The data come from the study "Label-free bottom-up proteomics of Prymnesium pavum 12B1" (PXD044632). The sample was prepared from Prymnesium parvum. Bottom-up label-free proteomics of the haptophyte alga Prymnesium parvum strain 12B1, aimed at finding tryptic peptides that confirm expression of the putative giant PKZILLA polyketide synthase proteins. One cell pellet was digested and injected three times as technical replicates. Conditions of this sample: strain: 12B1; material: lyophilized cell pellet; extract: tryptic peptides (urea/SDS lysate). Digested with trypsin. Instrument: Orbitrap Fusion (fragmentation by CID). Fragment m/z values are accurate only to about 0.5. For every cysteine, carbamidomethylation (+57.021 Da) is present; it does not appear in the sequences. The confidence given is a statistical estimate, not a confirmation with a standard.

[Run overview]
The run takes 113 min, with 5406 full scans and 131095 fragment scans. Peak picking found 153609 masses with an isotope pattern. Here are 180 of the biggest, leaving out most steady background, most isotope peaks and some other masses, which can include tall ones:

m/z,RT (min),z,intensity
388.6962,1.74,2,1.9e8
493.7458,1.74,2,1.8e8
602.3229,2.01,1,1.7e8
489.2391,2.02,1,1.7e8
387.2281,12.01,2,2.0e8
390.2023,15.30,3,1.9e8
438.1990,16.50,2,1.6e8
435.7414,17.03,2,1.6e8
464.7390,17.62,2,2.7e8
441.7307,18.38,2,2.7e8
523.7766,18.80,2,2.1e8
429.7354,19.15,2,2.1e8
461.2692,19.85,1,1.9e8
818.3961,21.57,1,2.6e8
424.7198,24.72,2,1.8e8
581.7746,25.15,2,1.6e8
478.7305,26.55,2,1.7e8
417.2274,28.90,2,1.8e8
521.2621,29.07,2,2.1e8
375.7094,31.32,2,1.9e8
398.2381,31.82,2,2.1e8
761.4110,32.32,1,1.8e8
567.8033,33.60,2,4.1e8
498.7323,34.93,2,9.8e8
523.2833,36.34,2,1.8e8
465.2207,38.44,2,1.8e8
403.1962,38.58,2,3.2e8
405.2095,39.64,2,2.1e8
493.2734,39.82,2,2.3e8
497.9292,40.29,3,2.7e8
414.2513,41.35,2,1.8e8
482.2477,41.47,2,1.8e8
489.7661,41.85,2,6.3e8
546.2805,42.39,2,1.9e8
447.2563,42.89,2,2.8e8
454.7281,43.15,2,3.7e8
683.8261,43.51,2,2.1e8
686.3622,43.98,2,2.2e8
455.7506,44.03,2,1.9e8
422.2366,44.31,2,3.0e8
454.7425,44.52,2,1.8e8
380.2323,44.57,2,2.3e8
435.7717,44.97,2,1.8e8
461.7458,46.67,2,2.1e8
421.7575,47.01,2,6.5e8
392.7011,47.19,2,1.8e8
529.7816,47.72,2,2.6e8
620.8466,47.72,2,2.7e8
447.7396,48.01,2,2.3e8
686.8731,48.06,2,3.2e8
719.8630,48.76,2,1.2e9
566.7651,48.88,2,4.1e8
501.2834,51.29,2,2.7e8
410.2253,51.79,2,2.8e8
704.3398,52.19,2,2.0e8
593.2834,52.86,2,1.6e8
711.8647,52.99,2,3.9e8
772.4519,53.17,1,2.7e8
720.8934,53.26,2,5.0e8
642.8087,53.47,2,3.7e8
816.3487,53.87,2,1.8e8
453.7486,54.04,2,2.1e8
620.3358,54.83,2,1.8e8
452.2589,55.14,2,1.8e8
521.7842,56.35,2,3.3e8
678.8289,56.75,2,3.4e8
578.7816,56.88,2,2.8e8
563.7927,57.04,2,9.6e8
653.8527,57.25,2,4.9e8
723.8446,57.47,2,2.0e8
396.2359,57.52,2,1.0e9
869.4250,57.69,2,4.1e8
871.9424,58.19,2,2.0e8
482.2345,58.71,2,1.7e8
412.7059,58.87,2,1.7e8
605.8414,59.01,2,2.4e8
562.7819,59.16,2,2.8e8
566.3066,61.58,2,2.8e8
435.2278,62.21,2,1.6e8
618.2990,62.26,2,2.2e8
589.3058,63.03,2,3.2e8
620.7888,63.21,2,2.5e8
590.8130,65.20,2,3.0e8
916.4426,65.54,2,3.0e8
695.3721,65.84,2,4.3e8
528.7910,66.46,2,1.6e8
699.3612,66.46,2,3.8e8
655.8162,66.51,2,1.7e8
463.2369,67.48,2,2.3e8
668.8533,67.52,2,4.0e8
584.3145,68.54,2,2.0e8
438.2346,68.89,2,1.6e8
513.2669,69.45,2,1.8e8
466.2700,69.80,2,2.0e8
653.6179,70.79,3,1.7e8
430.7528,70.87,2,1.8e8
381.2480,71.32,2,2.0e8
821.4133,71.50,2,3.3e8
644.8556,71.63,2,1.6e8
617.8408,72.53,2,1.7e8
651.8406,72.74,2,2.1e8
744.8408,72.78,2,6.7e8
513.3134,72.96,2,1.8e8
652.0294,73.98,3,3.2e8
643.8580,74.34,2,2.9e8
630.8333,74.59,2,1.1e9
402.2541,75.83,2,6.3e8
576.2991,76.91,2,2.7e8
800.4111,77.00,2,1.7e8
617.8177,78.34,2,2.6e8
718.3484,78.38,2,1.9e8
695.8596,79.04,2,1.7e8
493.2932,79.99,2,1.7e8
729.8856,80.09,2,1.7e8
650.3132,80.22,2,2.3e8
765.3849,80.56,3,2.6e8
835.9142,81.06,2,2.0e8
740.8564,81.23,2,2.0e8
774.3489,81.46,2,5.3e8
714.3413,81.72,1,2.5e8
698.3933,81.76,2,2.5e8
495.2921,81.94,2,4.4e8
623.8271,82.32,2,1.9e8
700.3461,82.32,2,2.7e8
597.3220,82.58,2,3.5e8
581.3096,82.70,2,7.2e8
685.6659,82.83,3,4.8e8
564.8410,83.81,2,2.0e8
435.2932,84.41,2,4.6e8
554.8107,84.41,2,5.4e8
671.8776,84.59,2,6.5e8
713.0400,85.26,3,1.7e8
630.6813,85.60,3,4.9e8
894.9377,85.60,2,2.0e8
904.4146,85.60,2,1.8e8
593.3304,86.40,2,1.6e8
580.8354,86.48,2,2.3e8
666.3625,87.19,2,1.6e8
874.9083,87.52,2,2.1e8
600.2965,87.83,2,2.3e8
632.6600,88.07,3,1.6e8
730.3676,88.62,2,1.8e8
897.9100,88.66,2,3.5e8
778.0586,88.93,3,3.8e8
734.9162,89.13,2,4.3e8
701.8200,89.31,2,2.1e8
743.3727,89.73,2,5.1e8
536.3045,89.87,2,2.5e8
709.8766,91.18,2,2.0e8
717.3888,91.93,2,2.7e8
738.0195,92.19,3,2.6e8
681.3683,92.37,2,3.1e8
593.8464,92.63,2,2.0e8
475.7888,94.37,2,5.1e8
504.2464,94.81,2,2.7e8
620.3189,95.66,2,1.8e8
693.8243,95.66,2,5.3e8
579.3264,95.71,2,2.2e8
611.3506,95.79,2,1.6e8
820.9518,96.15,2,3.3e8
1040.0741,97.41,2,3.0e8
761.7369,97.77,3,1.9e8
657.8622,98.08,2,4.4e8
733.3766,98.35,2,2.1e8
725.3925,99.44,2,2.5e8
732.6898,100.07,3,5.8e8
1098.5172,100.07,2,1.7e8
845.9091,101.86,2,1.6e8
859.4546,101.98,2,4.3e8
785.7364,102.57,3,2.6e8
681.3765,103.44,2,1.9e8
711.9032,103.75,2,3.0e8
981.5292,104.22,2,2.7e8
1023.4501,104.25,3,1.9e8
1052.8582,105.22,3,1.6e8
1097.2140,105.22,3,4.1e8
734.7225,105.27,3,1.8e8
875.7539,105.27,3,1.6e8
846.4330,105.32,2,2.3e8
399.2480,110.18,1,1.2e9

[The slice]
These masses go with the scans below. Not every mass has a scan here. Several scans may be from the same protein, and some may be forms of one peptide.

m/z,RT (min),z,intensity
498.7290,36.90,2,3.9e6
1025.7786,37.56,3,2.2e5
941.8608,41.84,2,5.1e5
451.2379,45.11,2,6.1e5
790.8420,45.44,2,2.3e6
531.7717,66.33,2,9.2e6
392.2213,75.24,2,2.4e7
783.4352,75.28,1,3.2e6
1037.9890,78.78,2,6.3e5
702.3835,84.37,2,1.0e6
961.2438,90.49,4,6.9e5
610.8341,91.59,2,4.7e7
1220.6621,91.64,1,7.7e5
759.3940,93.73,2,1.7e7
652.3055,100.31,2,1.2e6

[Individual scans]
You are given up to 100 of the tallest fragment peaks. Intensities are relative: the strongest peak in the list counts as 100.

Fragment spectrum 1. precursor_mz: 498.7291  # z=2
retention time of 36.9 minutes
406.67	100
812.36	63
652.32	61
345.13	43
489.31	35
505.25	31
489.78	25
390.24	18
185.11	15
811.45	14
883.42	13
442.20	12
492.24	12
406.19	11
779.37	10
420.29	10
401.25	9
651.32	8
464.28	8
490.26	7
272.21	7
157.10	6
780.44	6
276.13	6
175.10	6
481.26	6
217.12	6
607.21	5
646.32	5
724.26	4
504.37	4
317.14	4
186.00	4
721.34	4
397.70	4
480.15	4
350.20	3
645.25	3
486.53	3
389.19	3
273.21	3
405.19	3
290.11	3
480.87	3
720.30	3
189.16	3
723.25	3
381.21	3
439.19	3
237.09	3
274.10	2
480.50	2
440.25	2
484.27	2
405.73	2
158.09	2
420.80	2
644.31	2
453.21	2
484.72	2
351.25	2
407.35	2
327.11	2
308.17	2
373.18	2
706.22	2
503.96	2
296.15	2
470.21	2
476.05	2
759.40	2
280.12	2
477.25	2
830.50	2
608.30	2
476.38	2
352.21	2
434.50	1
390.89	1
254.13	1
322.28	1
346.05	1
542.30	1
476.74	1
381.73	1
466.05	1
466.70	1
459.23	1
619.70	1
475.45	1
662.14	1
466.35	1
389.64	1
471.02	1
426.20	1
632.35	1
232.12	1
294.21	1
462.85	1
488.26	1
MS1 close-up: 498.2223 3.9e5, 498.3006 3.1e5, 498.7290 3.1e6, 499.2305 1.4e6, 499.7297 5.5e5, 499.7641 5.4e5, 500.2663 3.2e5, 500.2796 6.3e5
Peak labels:
- 175.10: y1+
- 290.11: y2+
- 389.19: y3+
- 504.37: y4+
- 651.32: y5+
- 779.37: y6+
- 390.24: y6++
- 217.12: b2+
- 345.13: b3+
- 492.24: b4+
- 607.21: b5+
- 157.10: y1-H2O+
- 272.21: y2-H2O+
- 189.16: a2+
- 317.14: a3+
- 489.31: parent-H2O++
- 608.30: b5+ iso1
- 780.44: y6+ iso1
Top hit: SEQFDVDR at M+1
Assignment confidence: 90%
From: Protein kinase domain-containing protein (AB1Y20_014837, A0AB34JYM4)

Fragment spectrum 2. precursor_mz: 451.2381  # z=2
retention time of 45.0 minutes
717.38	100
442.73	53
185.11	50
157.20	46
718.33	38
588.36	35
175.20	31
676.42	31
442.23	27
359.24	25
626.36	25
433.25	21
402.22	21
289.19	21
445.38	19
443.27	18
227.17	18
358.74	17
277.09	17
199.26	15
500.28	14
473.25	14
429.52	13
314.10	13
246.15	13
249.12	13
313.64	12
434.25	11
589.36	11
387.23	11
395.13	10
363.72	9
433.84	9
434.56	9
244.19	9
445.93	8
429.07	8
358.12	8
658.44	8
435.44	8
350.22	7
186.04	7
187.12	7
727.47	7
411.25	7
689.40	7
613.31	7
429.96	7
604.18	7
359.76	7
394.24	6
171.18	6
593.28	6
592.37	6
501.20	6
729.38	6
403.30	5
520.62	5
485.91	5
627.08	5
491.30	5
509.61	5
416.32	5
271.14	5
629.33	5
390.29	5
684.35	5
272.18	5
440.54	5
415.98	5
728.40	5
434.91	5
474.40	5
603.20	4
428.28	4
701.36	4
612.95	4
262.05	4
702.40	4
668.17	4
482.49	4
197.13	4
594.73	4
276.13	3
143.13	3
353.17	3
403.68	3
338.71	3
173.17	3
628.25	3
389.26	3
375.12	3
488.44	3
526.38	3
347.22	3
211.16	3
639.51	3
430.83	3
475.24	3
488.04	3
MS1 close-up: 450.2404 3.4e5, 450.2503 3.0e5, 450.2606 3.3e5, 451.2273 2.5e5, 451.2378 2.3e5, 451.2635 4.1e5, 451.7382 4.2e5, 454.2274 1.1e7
Peak labels:
- 175.20: y1+
- 289.19: y2+
- 402.22: y3+
- 473.25: y4+
- 588.36: y5+
- 717.38: y6+
- 359.24: y6++
- 185.11: b2+
- 314.10: b3+
- 500.28: b5+
- 613.31: b6+
- 727.47: b7+
- 271.14: y2-H2O+
- 411.25: b4-H2O+
- 157.20: a2+
- 442.73: parent-H2O++
- 403.30: y3+ iso1
- 474.40: y4+ iso1
- 501.20: b5+ iso1
- 589.36: y5+ iso1
- 718.33: y6+ iso1
Top hit: ALEDALNR
Assignment confidence: 99%
From: Uncharacterized protein (AB1Y20_006072, A0AB34J181)

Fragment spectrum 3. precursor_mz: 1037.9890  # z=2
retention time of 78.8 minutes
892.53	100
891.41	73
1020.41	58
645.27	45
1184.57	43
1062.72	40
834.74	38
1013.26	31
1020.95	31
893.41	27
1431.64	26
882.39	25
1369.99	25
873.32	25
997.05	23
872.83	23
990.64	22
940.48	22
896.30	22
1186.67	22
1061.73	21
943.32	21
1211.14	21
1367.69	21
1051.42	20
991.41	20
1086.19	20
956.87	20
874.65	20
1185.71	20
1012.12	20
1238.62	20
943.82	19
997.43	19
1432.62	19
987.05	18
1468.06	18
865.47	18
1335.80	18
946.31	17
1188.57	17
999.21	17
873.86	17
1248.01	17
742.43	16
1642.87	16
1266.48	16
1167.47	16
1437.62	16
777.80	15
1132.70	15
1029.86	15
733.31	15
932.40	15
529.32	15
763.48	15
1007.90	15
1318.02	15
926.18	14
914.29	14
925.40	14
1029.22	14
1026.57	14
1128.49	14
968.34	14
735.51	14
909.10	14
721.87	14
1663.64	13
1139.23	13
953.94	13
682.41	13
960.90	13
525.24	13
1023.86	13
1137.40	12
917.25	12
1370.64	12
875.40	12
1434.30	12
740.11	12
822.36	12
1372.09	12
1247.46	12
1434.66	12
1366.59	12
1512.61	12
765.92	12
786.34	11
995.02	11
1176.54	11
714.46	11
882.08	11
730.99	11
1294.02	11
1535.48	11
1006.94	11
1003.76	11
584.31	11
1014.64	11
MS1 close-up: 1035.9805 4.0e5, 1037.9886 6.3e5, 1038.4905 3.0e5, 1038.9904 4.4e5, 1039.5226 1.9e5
Peak labels:
- 733.31: y6+
- 834.74: y7+
- 891.41: y8+
- 990.64: y9+
- 1061.73: y10+
- 1132.70: y11+
- 943.32: b9+
- 1014.64: b10+
- 1184.57: b12+
- 925.40: b9-H2O+
- 997.43: b10-NH3+
- 1029.22: parent-H2O++
- 1185.71: b12+ iso1
Top hit: GQNINDDDAAAVGTTMQVVR
Assignment confidence: 90%
From: Protein kinase domain-containing protein (AB1Y20_014837, A0AB34JYM4)

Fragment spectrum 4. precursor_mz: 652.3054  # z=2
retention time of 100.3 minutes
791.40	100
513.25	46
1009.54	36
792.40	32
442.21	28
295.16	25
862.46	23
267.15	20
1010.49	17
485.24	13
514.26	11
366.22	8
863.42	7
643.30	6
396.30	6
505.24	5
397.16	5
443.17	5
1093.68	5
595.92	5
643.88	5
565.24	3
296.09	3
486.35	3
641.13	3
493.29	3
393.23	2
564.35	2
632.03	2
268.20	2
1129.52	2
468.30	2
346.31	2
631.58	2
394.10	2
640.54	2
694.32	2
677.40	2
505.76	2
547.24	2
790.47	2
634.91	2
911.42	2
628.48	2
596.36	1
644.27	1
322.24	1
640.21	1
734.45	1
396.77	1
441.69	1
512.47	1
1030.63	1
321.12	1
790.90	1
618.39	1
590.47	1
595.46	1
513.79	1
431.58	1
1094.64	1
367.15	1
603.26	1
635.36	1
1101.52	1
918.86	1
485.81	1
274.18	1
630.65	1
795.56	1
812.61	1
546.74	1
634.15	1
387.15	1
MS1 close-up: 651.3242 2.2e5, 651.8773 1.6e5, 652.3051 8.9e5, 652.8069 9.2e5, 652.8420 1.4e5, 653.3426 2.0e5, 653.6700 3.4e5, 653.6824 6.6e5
Peak labels:
- 393.23: y3+
- 565.24: y5+
- 791.40: y7+
- 396.30: y7++
- 862.46: y8+
- 1009.54: y9+
- 505.24: y9++
- 295.16: b2+
- 442.21: b3+
- 513.25: b4+
- 1129.52: b10+
- 267.15: a2+
- 485.24: a4+
- 643.30: parent-H2O++
- 443.17: b3+ iso1
- 792.40: y7+ iso1
- 863.42: y8+ iso1
- 1010.49: y9+ iso1
Top hit: FFFAPEGDAFR
Assignment confidence: 99%
From: Protein kinase domain-containing protein (AB1Y20_014837, A0AB34JYM4)

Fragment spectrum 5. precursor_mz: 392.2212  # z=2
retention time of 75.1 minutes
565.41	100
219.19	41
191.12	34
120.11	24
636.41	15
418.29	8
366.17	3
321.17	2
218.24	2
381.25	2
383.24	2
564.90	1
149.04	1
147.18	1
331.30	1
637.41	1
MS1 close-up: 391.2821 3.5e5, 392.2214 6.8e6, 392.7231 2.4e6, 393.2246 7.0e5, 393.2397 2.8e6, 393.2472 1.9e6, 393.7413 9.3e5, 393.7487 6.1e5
Peak labels:
- 147.18: y1+
- 218.24: y2+
- 331.30: y3+
- 418.29: y4+
- 565.41: y5+
- 636.41: y6+
- 219.19: b2+
- 366.17: b3+
- 191.12: a2+
Top hit: FAFSLAK
Assignment confidence: 99%
From: Peptidase A1 domain-containing protein (AB1Y20_018108, A0AB34JQ00)

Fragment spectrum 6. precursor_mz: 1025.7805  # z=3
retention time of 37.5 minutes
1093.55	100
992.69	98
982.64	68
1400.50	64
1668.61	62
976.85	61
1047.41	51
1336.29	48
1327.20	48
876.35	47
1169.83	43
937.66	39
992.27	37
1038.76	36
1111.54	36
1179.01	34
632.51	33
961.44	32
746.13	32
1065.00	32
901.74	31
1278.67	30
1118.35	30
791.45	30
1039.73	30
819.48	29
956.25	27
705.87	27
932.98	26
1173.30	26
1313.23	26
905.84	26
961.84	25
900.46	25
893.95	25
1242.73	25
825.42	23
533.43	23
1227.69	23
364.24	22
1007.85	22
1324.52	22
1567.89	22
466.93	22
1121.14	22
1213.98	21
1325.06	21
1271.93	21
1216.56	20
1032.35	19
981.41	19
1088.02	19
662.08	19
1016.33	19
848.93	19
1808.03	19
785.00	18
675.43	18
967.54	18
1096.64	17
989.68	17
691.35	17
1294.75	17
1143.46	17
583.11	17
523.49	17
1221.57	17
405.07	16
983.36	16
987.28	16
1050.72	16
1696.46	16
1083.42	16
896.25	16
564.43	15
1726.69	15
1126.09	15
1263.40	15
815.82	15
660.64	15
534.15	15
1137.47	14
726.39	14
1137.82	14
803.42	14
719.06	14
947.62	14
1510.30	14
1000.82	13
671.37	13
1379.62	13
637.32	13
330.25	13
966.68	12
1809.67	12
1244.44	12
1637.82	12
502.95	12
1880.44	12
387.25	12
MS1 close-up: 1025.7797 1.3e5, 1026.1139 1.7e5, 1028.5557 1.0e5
Peak labels:
- 533.43: y5+
- 992.69: y10+
- 1093.55: y11+
- 1221.57: y12+
- 1278.67: y13+
- 1379.62: y14+
- 1637.82: y16+
- 819.48: y16++
- 876.35: y18++
- 1047.41: y22++
- 1083.42: y23++
- 1111.54: y24++
- 982.64: b11+
- 1096.64: b13+
- 691.35: b16++
- 1567.89: b18+
- 848.93: b19++
- 992.27: b22++
- 1179.01: b26++
- 1336.29: b30++
- 1400.50: b31++
- 387.25: y3-H2O+
- 1263.40: b28-H2O++
- 1327.20: b30-H2O++
Top hit: KQPDAAGGEGAGGVEGGEETGQTSGEGEGAETR
Assignment confidence: 99%
From: PAS domain-containing protein (AB1Y20_017165, A0AB34IBX1)

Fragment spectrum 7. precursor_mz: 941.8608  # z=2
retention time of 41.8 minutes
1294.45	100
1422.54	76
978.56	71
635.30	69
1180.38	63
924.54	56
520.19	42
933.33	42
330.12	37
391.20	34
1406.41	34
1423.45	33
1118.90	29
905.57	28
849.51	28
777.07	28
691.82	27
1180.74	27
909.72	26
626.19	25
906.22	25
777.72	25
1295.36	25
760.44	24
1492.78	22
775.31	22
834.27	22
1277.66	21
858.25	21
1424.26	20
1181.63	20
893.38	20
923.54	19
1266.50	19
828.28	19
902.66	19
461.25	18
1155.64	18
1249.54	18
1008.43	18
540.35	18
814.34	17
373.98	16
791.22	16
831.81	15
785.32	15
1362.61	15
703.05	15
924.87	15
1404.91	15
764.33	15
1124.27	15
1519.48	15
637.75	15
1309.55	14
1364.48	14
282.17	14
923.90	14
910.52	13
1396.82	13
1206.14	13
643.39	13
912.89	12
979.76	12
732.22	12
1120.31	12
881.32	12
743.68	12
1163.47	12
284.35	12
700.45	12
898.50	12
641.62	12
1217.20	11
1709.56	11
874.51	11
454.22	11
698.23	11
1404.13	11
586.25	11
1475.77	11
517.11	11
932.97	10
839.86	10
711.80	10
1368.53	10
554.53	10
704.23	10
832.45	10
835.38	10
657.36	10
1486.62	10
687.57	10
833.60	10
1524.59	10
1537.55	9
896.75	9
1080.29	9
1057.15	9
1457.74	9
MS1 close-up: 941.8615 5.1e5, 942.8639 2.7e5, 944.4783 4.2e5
Peak labels:
- 391.20: y3+
- 520.19: y4+
- 635.30: y5+
- 764.33: y6+
- 893.38: y7+
- 1008.43: y8+
- 1180.38: y10+
- 1294.45: y11+
- 1422.54: y12+
- 711.80: y12++
- 898.50: y15++
- 330.12: b3+
- 461.25: b4+
- 760.44: b7+
- 933.33: parent-H2O++
- 1295.36: y11+ iso1
- 1423.45: y12+ iso1
Top hit: SELMQNGDDEEDESER
Assignment confidence: 99%
From: RRM domain-containing protein (AB1Y20_003733, A0AB34J7E3)

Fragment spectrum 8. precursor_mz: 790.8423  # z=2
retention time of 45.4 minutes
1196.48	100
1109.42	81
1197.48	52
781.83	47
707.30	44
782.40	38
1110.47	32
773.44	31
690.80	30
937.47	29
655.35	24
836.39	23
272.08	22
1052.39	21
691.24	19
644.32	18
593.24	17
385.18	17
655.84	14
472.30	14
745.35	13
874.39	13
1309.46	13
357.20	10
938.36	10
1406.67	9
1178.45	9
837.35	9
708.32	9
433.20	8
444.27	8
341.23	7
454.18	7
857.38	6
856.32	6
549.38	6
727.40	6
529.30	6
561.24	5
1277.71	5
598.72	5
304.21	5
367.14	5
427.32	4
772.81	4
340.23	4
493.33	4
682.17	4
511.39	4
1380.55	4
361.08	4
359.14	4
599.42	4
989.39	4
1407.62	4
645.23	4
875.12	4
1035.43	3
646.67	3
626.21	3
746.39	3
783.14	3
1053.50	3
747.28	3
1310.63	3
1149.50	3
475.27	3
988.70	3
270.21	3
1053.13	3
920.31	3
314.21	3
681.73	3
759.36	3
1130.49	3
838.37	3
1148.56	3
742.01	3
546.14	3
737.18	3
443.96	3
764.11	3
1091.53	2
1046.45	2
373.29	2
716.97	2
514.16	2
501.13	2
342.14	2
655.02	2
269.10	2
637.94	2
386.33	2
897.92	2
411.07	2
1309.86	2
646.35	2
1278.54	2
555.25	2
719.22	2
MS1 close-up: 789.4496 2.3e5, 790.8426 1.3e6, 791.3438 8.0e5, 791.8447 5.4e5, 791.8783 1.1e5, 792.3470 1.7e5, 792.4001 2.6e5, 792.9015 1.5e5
Peak labels:
- 304.21: y2+
- 433.20: y3+
- 593.24: y4+
- 707.30: y5+
- 836.39: y6+
- 937.47: y7+
- 1052.39: y8+
- 1109.42: y9+
- 555.25: y9++
- 1196.48: y10+
- 598.72: y10++
- 1309.46: y11+
- 655.35: y11++
- 1380.55: y12+
- 690.80: y12++
- 272.08: b3+
- 385.18: b4+
- 472.30: b5+
- 529.30: b6+
- 644.32: b7+
- 745.35: b8+
- 874.39: b9+
- 1148.56: b11+
- 1406.67: b13+
- 920.31: y7-NH3+
- 1035.43: y8-NH3+
- 1178.45: y10-H2O+
- 367.14: b4-H2O+
- 454.18: b5-H2O+
- 727.40: b8-H2O+
- 856.32: b9-H2O+
- 1130.49: b11-H2O+
- 357.20: a4+
- 444.27: a5+
- 781.83: parent-H2O++
- 386.33: b4+ iso1
- 645.23: b7+ iso1
- 708.32: y5+ iso1
- 746.39: b8+ iso1
- 837.35: y6+ iso1
- 938.36: y7+ iso1
- 1110.47: y9+ iso1
- 1197.48: y10+ iso1
- 1407.62: b13+ iso1
Top hit: SLALSGDTENCEER
Assignment confidence: 99%
From: Uncharacterized protein (AB1Y20_008916, A0AB34JZX5)

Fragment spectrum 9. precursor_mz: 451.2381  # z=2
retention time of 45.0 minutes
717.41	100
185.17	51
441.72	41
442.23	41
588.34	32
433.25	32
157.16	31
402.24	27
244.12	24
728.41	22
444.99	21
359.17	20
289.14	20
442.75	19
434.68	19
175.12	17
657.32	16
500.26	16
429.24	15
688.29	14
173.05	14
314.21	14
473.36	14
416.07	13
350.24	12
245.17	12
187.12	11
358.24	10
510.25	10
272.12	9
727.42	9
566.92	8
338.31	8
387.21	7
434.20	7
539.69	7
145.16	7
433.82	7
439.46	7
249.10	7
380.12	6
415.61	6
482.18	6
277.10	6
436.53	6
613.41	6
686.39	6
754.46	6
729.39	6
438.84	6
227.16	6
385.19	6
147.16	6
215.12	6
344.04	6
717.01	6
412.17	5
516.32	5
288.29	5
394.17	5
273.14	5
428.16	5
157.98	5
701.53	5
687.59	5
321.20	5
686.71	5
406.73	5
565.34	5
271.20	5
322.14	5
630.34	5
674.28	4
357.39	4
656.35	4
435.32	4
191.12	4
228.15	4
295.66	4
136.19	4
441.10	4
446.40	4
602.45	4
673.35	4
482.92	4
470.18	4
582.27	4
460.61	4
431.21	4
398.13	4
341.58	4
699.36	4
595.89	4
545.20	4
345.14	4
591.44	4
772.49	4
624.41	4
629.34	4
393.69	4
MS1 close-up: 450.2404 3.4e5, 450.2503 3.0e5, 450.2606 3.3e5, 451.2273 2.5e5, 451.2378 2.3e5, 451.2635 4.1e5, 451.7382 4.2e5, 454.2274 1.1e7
Same precursor as scan 2 and at about the same time. The peaks in common include that scan's b7+, y1+, y2+, y3+, y4+, y5+, y6+ and y6++.
Peak labels:
- 175.12: y1+
- 289.14: y2+
- 402.24: y3+
- 473.36: y4+
- 588.34: y5+
- 717.41: y6+
- 359.17: y6++
- 185.17: b2+
- 314.21: b3+
- 429.24: b4+
- 500.26: b5+
- 613.41: b6+
- 727.42: b7+
- 271.20: y2-H2O+
- 272.12: y2-NH3+
- 157.16: a2+ or y1-H2O+
- 442.23: parent-H2O++
Top hit: ALEDALNR
Assignment confidence: 99%
From: Uncharacterized protein (AB1Y20_006072, A0AB34J181)

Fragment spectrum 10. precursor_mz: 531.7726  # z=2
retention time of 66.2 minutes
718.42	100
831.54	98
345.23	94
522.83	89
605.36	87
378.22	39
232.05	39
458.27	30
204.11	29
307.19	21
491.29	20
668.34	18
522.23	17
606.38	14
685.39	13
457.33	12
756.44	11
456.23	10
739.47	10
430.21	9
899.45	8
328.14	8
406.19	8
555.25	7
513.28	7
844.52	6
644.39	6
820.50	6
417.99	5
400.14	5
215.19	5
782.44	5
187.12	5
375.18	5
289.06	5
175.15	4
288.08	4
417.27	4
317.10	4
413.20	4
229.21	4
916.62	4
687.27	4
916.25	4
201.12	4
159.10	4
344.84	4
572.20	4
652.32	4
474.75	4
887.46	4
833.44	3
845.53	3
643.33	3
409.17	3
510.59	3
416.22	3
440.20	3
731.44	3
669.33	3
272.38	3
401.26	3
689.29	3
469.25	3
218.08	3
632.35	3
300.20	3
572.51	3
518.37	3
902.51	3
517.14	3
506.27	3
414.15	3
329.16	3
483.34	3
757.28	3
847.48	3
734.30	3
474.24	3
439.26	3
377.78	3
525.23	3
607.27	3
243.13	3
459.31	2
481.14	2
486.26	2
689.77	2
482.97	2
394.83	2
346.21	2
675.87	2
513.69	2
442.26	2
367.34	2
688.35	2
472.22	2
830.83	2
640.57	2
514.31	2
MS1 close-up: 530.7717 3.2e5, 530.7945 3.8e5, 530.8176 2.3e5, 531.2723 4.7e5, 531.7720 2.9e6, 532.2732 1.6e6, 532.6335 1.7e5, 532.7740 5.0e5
Peak labels:
- 307.19: y2+
- 378.22: y3+
- 491.29: y4+
- 605.36: y5+
- 718.42: y6+
- 831.54: y7+
- 902.51: y8+
- 232.05: b2+
- 345.23: b3+
- 458.27: b4+
- 685.39: b6+
- 756.44: b7+
- 474.24: y4-NH3+
- 555.25: b5-NH3+
- 668.34: b6-NH3+
- 739.47: b7-NH3+
- 899.45: b8-NH3+
- 204.11: a2+
- 522.83: parent-H2O++
- 459.31: b4+ iso1
- 606.38: y5+ iso1
- 669.33: b6-NH3+ iso1
- 757.28: b7+ iso1
Top hit: CALLNIACK
Assignment confidence: 99%
From: Peptidase A1 domain-containing protein (AB1Y20_018108, A0AB34JQ00)

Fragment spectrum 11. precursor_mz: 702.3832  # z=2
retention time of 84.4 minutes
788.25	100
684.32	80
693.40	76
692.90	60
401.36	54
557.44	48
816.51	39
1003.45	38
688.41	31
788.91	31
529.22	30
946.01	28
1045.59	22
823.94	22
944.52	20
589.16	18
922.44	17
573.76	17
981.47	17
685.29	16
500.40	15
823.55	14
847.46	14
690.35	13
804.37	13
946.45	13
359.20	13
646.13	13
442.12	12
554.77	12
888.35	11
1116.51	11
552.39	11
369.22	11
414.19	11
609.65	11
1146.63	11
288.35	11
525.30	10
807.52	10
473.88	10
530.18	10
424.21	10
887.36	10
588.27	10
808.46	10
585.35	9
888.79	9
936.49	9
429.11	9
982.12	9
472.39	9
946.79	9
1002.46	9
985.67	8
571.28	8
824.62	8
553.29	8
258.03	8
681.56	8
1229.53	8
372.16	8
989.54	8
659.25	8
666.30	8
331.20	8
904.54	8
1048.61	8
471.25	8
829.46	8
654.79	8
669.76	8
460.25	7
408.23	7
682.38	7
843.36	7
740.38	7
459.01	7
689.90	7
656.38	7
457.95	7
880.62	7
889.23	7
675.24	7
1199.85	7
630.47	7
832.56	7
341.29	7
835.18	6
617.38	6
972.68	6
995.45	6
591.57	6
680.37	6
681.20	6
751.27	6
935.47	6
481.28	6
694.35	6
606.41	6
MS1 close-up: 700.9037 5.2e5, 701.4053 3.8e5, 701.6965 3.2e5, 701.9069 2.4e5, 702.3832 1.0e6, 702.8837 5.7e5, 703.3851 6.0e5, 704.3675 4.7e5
Peak labels:
- 288.35: y2+
- 401.36: y3+
- 500.40: y4+
- 557.44: y5+
- 688.41: y6+
- 816.51: y7+
- 944.52: y8+
- 1045.59: y9+
- 1146.63: y10+
- 630.47: y11++
- 258.03: b3+
- 359.20: b4+
- 460.25: b5+
- 588.27: b6+
- 847.46: b8+
- 904.54: b9+
- 1003.45: b10+
- 1116.51: b11+
- 341.29: b4-H2O+
- 571.28: b6-NH3+
- 829.46: b8-H2O+
- 887.36: b9-NH3+
- 331.20: a4+
- 693.40: parent-H2O++
Top hit: SGLTTQQMGVLLR
Assignment confidence: 99%
From: RRM domain-containing protein (AB1Y20_003733, A0AB34J7E3)

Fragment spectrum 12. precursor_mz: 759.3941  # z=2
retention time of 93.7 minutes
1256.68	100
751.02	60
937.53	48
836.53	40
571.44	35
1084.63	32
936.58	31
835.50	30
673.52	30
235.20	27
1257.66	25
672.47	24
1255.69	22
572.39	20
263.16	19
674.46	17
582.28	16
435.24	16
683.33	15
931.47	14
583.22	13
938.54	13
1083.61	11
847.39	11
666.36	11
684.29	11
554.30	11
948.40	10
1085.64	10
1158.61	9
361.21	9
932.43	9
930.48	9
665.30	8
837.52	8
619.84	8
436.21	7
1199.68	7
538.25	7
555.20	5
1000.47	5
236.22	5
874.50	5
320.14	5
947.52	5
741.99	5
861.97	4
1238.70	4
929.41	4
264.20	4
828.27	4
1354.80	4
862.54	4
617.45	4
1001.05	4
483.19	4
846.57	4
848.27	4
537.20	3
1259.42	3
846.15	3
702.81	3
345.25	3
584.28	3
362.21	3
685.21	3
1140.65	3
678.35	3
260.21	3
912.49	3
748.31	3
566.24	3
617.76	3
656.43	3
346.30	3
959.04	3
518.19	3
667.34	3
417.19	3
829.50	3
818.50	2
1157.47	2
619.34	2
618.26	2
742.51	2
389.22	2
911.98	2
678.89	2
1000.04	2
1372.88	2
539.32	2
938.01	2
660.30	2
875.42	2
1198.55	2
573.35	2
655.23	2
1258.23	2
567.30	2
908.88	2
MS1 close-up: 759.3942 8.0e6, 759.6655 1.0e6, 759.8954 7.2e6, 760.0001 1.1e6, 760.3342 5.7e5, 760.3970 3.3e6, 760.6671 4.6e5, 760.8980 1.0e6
Peak labels:
- 260.21: y2+
- 361.21: y3+
- 571.44: y5+
- 672.47: y6+
- 835.50: y7+
- 936.58: y8+
- 1083.61: y9+
- 1255.69: y11+
- 1354.80: y12+
- 263.16: b2+
- 320.14: b3+
- 435.24: b4+
- 582.28: b5+
- 683.33: b6+
- 947.52: b8+
- 1238.70: y11-NH3+
- 417.19: b4-H2O+
- 665.30: b6-H2O+
- 929.41: b8-H2O+
- 235.20: a2+
- 554.30: a5+
- 362.21: y3+ iso1
Top hit: YVGDFTYTPITIK
Assignment confidence: 99%
From: Peptidase A1 domain-containing protein (AB1Y20_018108, A0AB34JQ00)

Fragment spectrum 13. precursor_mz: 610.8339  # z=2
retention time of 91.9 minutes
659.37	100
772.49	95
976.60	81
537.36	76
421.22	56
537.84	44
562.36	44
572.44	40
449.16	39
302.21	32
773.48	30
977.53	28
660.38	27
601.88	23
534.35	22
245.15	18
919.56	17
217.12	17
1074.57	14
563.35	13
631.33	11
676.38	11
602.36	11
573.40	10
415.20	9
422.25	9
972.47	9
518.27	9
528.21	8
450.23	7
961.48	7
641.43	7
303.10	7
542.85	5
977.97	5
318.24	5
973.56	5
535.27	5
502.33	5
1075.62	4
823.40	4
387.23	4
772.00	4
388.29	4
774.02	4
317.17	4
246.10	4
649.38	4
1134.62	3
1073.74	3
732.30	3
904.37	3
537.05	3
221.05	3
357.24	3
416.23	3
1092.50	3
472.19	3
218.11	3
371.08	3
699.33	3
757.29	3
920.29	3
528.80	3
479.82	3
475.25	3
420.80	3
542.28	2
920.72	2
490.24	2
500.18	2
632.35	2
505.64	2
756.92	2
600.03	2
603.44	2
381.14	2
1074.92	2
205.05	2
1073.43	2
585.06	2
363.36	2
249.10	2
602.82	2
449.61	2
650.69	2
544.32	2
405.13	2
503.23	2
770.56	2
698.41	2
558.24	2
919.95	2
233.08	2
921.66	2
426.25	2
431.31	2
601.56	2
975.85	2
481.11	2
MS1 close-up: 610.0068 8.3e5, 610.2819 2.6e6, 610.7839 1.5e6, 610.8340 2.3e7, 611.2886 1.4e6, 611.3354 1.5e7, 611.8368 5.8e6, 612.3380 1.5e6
Peak labels:
- 317.17: y3+
- 388.29: y4+
- 475.25: y5+
- 572.44: y6+
- 659.37: y7+
- 772.49: y8+
- 919.56: y9+
- 976.60: y10+
- 537.36: y11++
- 245.15: b2+
- 302.21: b3+
- 449.16: b4+
- 562.36: b5+
- 649.38: b6+
- 961.48: b10+
- 1074.57: b11+
- 641.43: y7-H2O+
- 544.32: b5-H2O+
- 631.33: b6-H2O+
- 217.12: a2+
- 421.22: a4+
- 534.35: a5+
- 601.88: parent-H2O++
- 563.35: b5+ iso1
- 573.40: y6+ iso1
- 632.35: b6-H2O+ iso1
- 660.38: y7+ iso1
- 773.48: y8+ iso1
- 977.53: y10+ iso1
Top hit: FPGFLSPSAGLK
Assignment confidence: 99%
From: Uncharacterized protein (AB1Y20_015154, A0AB34JZX1)

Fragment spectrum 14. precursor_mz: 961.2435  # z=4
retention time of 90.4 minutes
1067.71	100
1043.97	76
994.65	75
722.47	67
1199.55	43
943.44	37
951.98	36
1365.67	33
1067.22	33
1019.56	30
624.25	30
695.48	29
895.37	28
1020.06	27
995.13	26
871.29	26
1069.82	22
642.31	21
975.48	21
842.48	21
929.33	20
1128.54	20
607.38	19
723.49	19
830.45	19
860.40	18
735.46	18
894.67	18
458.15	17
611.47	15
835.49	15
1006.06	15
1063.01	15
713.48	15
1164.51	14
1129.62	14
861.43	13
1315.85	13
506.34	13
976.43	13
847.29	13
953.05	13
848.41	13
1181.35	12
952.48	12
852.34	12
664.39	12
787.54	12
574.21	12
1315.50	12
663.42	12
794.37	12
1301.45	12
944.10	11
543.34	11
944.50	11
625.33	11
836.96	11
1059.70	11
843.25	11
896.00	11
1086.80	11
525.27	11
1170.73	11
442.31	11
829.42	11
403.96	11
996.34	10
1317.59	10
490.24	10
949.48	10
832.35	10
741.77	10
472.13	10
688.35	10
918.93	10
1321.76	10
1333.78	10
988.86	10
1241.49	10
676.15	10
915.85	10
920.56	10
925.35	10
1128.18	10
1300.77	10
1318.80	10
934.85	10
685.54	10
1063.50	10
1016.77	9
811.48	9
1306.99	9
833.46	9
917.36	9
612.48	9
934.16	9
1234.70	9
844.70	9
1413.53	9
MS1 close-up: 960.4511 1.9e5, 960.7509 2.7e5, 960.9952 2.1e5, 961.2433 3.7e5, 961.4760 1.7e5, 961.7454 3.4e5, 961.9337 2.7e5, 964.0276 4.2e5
Peak labels:
- 611.47: y6+
- 894.67: y9+
- 920.56: y19++
- 1019.56: y21++
- 994.65: y30+++
- 1043.97: y31+++
- 1067.71: y32+++
- 442.31: b4+
- 543.34: b5+
- 642.31: b6+
- 713.48: b7+
- 860.40: b8+
- 975.48: b9+
- 525.27: b5-H2O+
- 842.48: b8-H2O+
- 1365.67: b27-H2O++ or b27-NH3++
- 976.43: b9+ iso1
Top hit: IAQETVAFDPSAPDFDVPTPAKPAPIAAEPADPAAKPK at M+1
Assignment confidence: 90%
From: RRM domain-containing protein (AB1Y20_003733, A0AB34J7E3)

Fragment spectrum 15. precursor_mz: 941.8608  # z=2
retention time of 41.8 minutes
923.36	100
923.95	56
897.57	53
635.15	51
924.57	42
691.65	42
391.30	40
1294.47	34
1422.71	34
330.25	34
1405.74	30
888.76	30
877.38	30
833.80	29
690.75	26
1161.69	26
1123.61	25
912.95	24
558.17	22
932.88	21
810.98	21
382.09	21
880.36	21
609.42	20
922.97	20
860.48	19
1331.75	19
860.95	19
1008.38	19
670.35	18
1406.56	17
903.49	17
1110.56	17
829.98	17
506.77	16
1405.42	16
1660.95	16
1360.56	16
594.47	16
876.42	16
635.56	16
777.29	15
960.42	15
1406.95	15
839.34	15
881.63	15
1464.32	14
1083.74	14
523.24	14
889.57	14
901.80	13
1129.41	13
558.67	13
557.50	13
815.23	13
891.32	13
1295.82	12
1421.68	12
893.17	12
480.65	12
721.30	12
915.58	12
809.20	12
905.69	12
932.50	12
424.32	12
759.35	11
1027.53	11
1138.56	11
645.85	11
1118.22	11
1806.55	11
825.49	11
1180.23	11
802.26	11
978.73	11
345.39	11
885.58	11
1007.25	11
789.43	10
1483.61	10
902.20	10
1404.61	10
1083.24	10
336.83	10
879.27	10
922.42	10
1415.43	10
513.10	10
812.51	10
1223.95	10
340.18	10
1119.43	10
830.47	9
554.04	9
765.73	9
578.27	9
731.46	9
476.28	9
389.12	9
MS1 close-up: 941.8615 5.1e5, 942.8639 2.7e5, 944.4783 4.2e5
Same precursor as scan 7 and at about the same time. Shared peaks include that scan's b3+, y3+, y5+, y8+, y11+ and y12+.
Peak labels:
- 391.30: y3+
- 635.15: y5+
- 1008.38: y8+
- 1123.61: y9+
- 1294.47: y11+
- 1422.71: y12+
- 330.25: b3+
- 876.42: y7-NH3+
- 1404.61: y12-H2O+
- 932.88: parent-H2O++
Top hit: SELMQNGDDEEDESER
Assignment confidence: 99%
From: RRM domain-containing protein (AB1Y20_003733, A0AB34J7E3)

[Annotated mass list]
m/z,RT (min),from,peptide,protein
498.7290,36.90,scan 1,SEQFDVDR at M+1,Protein kinase domain-containing protein (A0AB34JYM4)
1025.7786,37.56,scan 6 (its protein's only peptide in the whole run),KQPDAAGGEGAGGVEGGEETGQTSGEGEGAETR,PAS domain-containing protein (A0AB34IBX1) (rests on one peptide)
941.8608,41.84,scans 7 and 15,SELMQNGDDEEDESER,RRM domain-containing protein (A0AB34J7E3)
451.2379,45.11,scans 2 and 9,ALEDALNR,Uncharacterized protein (A0AB34J181)
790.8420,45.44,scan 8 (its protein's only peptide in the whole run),SLALSGDTENCEER,Uncharacterized protein (A0AB34JZX5) (rests on one peptide)
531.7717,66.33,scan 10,CALLNIACK,Peptidase A1 domain-containing protein (A0AB34JQ00)
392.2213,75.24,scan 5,FAFSLAK,Peptidase A1 domain-containing protein (A0AB34JQ00)
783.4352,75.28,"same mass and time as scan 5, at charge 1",FAFSLAK,Peptidase A1 domain-containing protein (A0AB34JQ00)
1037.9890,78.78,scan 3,GQNINDDDAAAVGTTMQVVR,Protein kinase domain-containing protein (A0AB34JYM4)
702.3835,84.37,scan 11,SGLTTQQMGVLLR,RRM domain-containing protein (A0AB34J7E3)
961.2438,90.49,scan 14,IAQETVAFDPSAPDFDVPTPAKPAPIAAEPADPAAKPK at M+1,RRM domain-containing protein (A0AB34J7E3)
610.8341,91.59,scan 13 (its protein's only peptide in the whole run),FPGFLSPSAGLK,Uncharacterized protein (A0AB34JZX1) (rests on one peptide)
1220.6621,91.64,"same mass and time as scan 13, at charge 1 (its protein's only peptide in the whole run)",FPGFLSPSAGLK,Uncharacterized protein (A0AB34JZX1) (rests on one peptide)
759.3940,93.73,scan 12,YVGDFTYTPITIK,Peptidase A1 domain-containing protein (A0AB34JQ00)
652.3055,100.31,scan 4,FFFAPEGDAFR,Protein kinase domain-containing protein (A0AB34JYM4)

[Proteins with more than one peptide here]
- Scans 1, 3 and 4: 3 peptides of Protein kinase domain-containing protein (AB1Y20_014837, A0AB34JYM4). These scans cover residues 79-98, 559-566 and 656-666 of its 825 residues.
- Scans 5, 10 and 12: 3 peptides of Peptidase A1 domain-containing protein (AB1Y20_018108, A0AB34JQ00). These scans cover residues 401-409, 509-515 and 535-547 of its 687 residues.
- Scans 7, 11, 14 and 15: 3 peptides of RRM domain-containing protein (AB1Y20_003733, A0AB34J7E3). These scans cover residues 96-108, 137-152 and 161-198 of its 485 residues.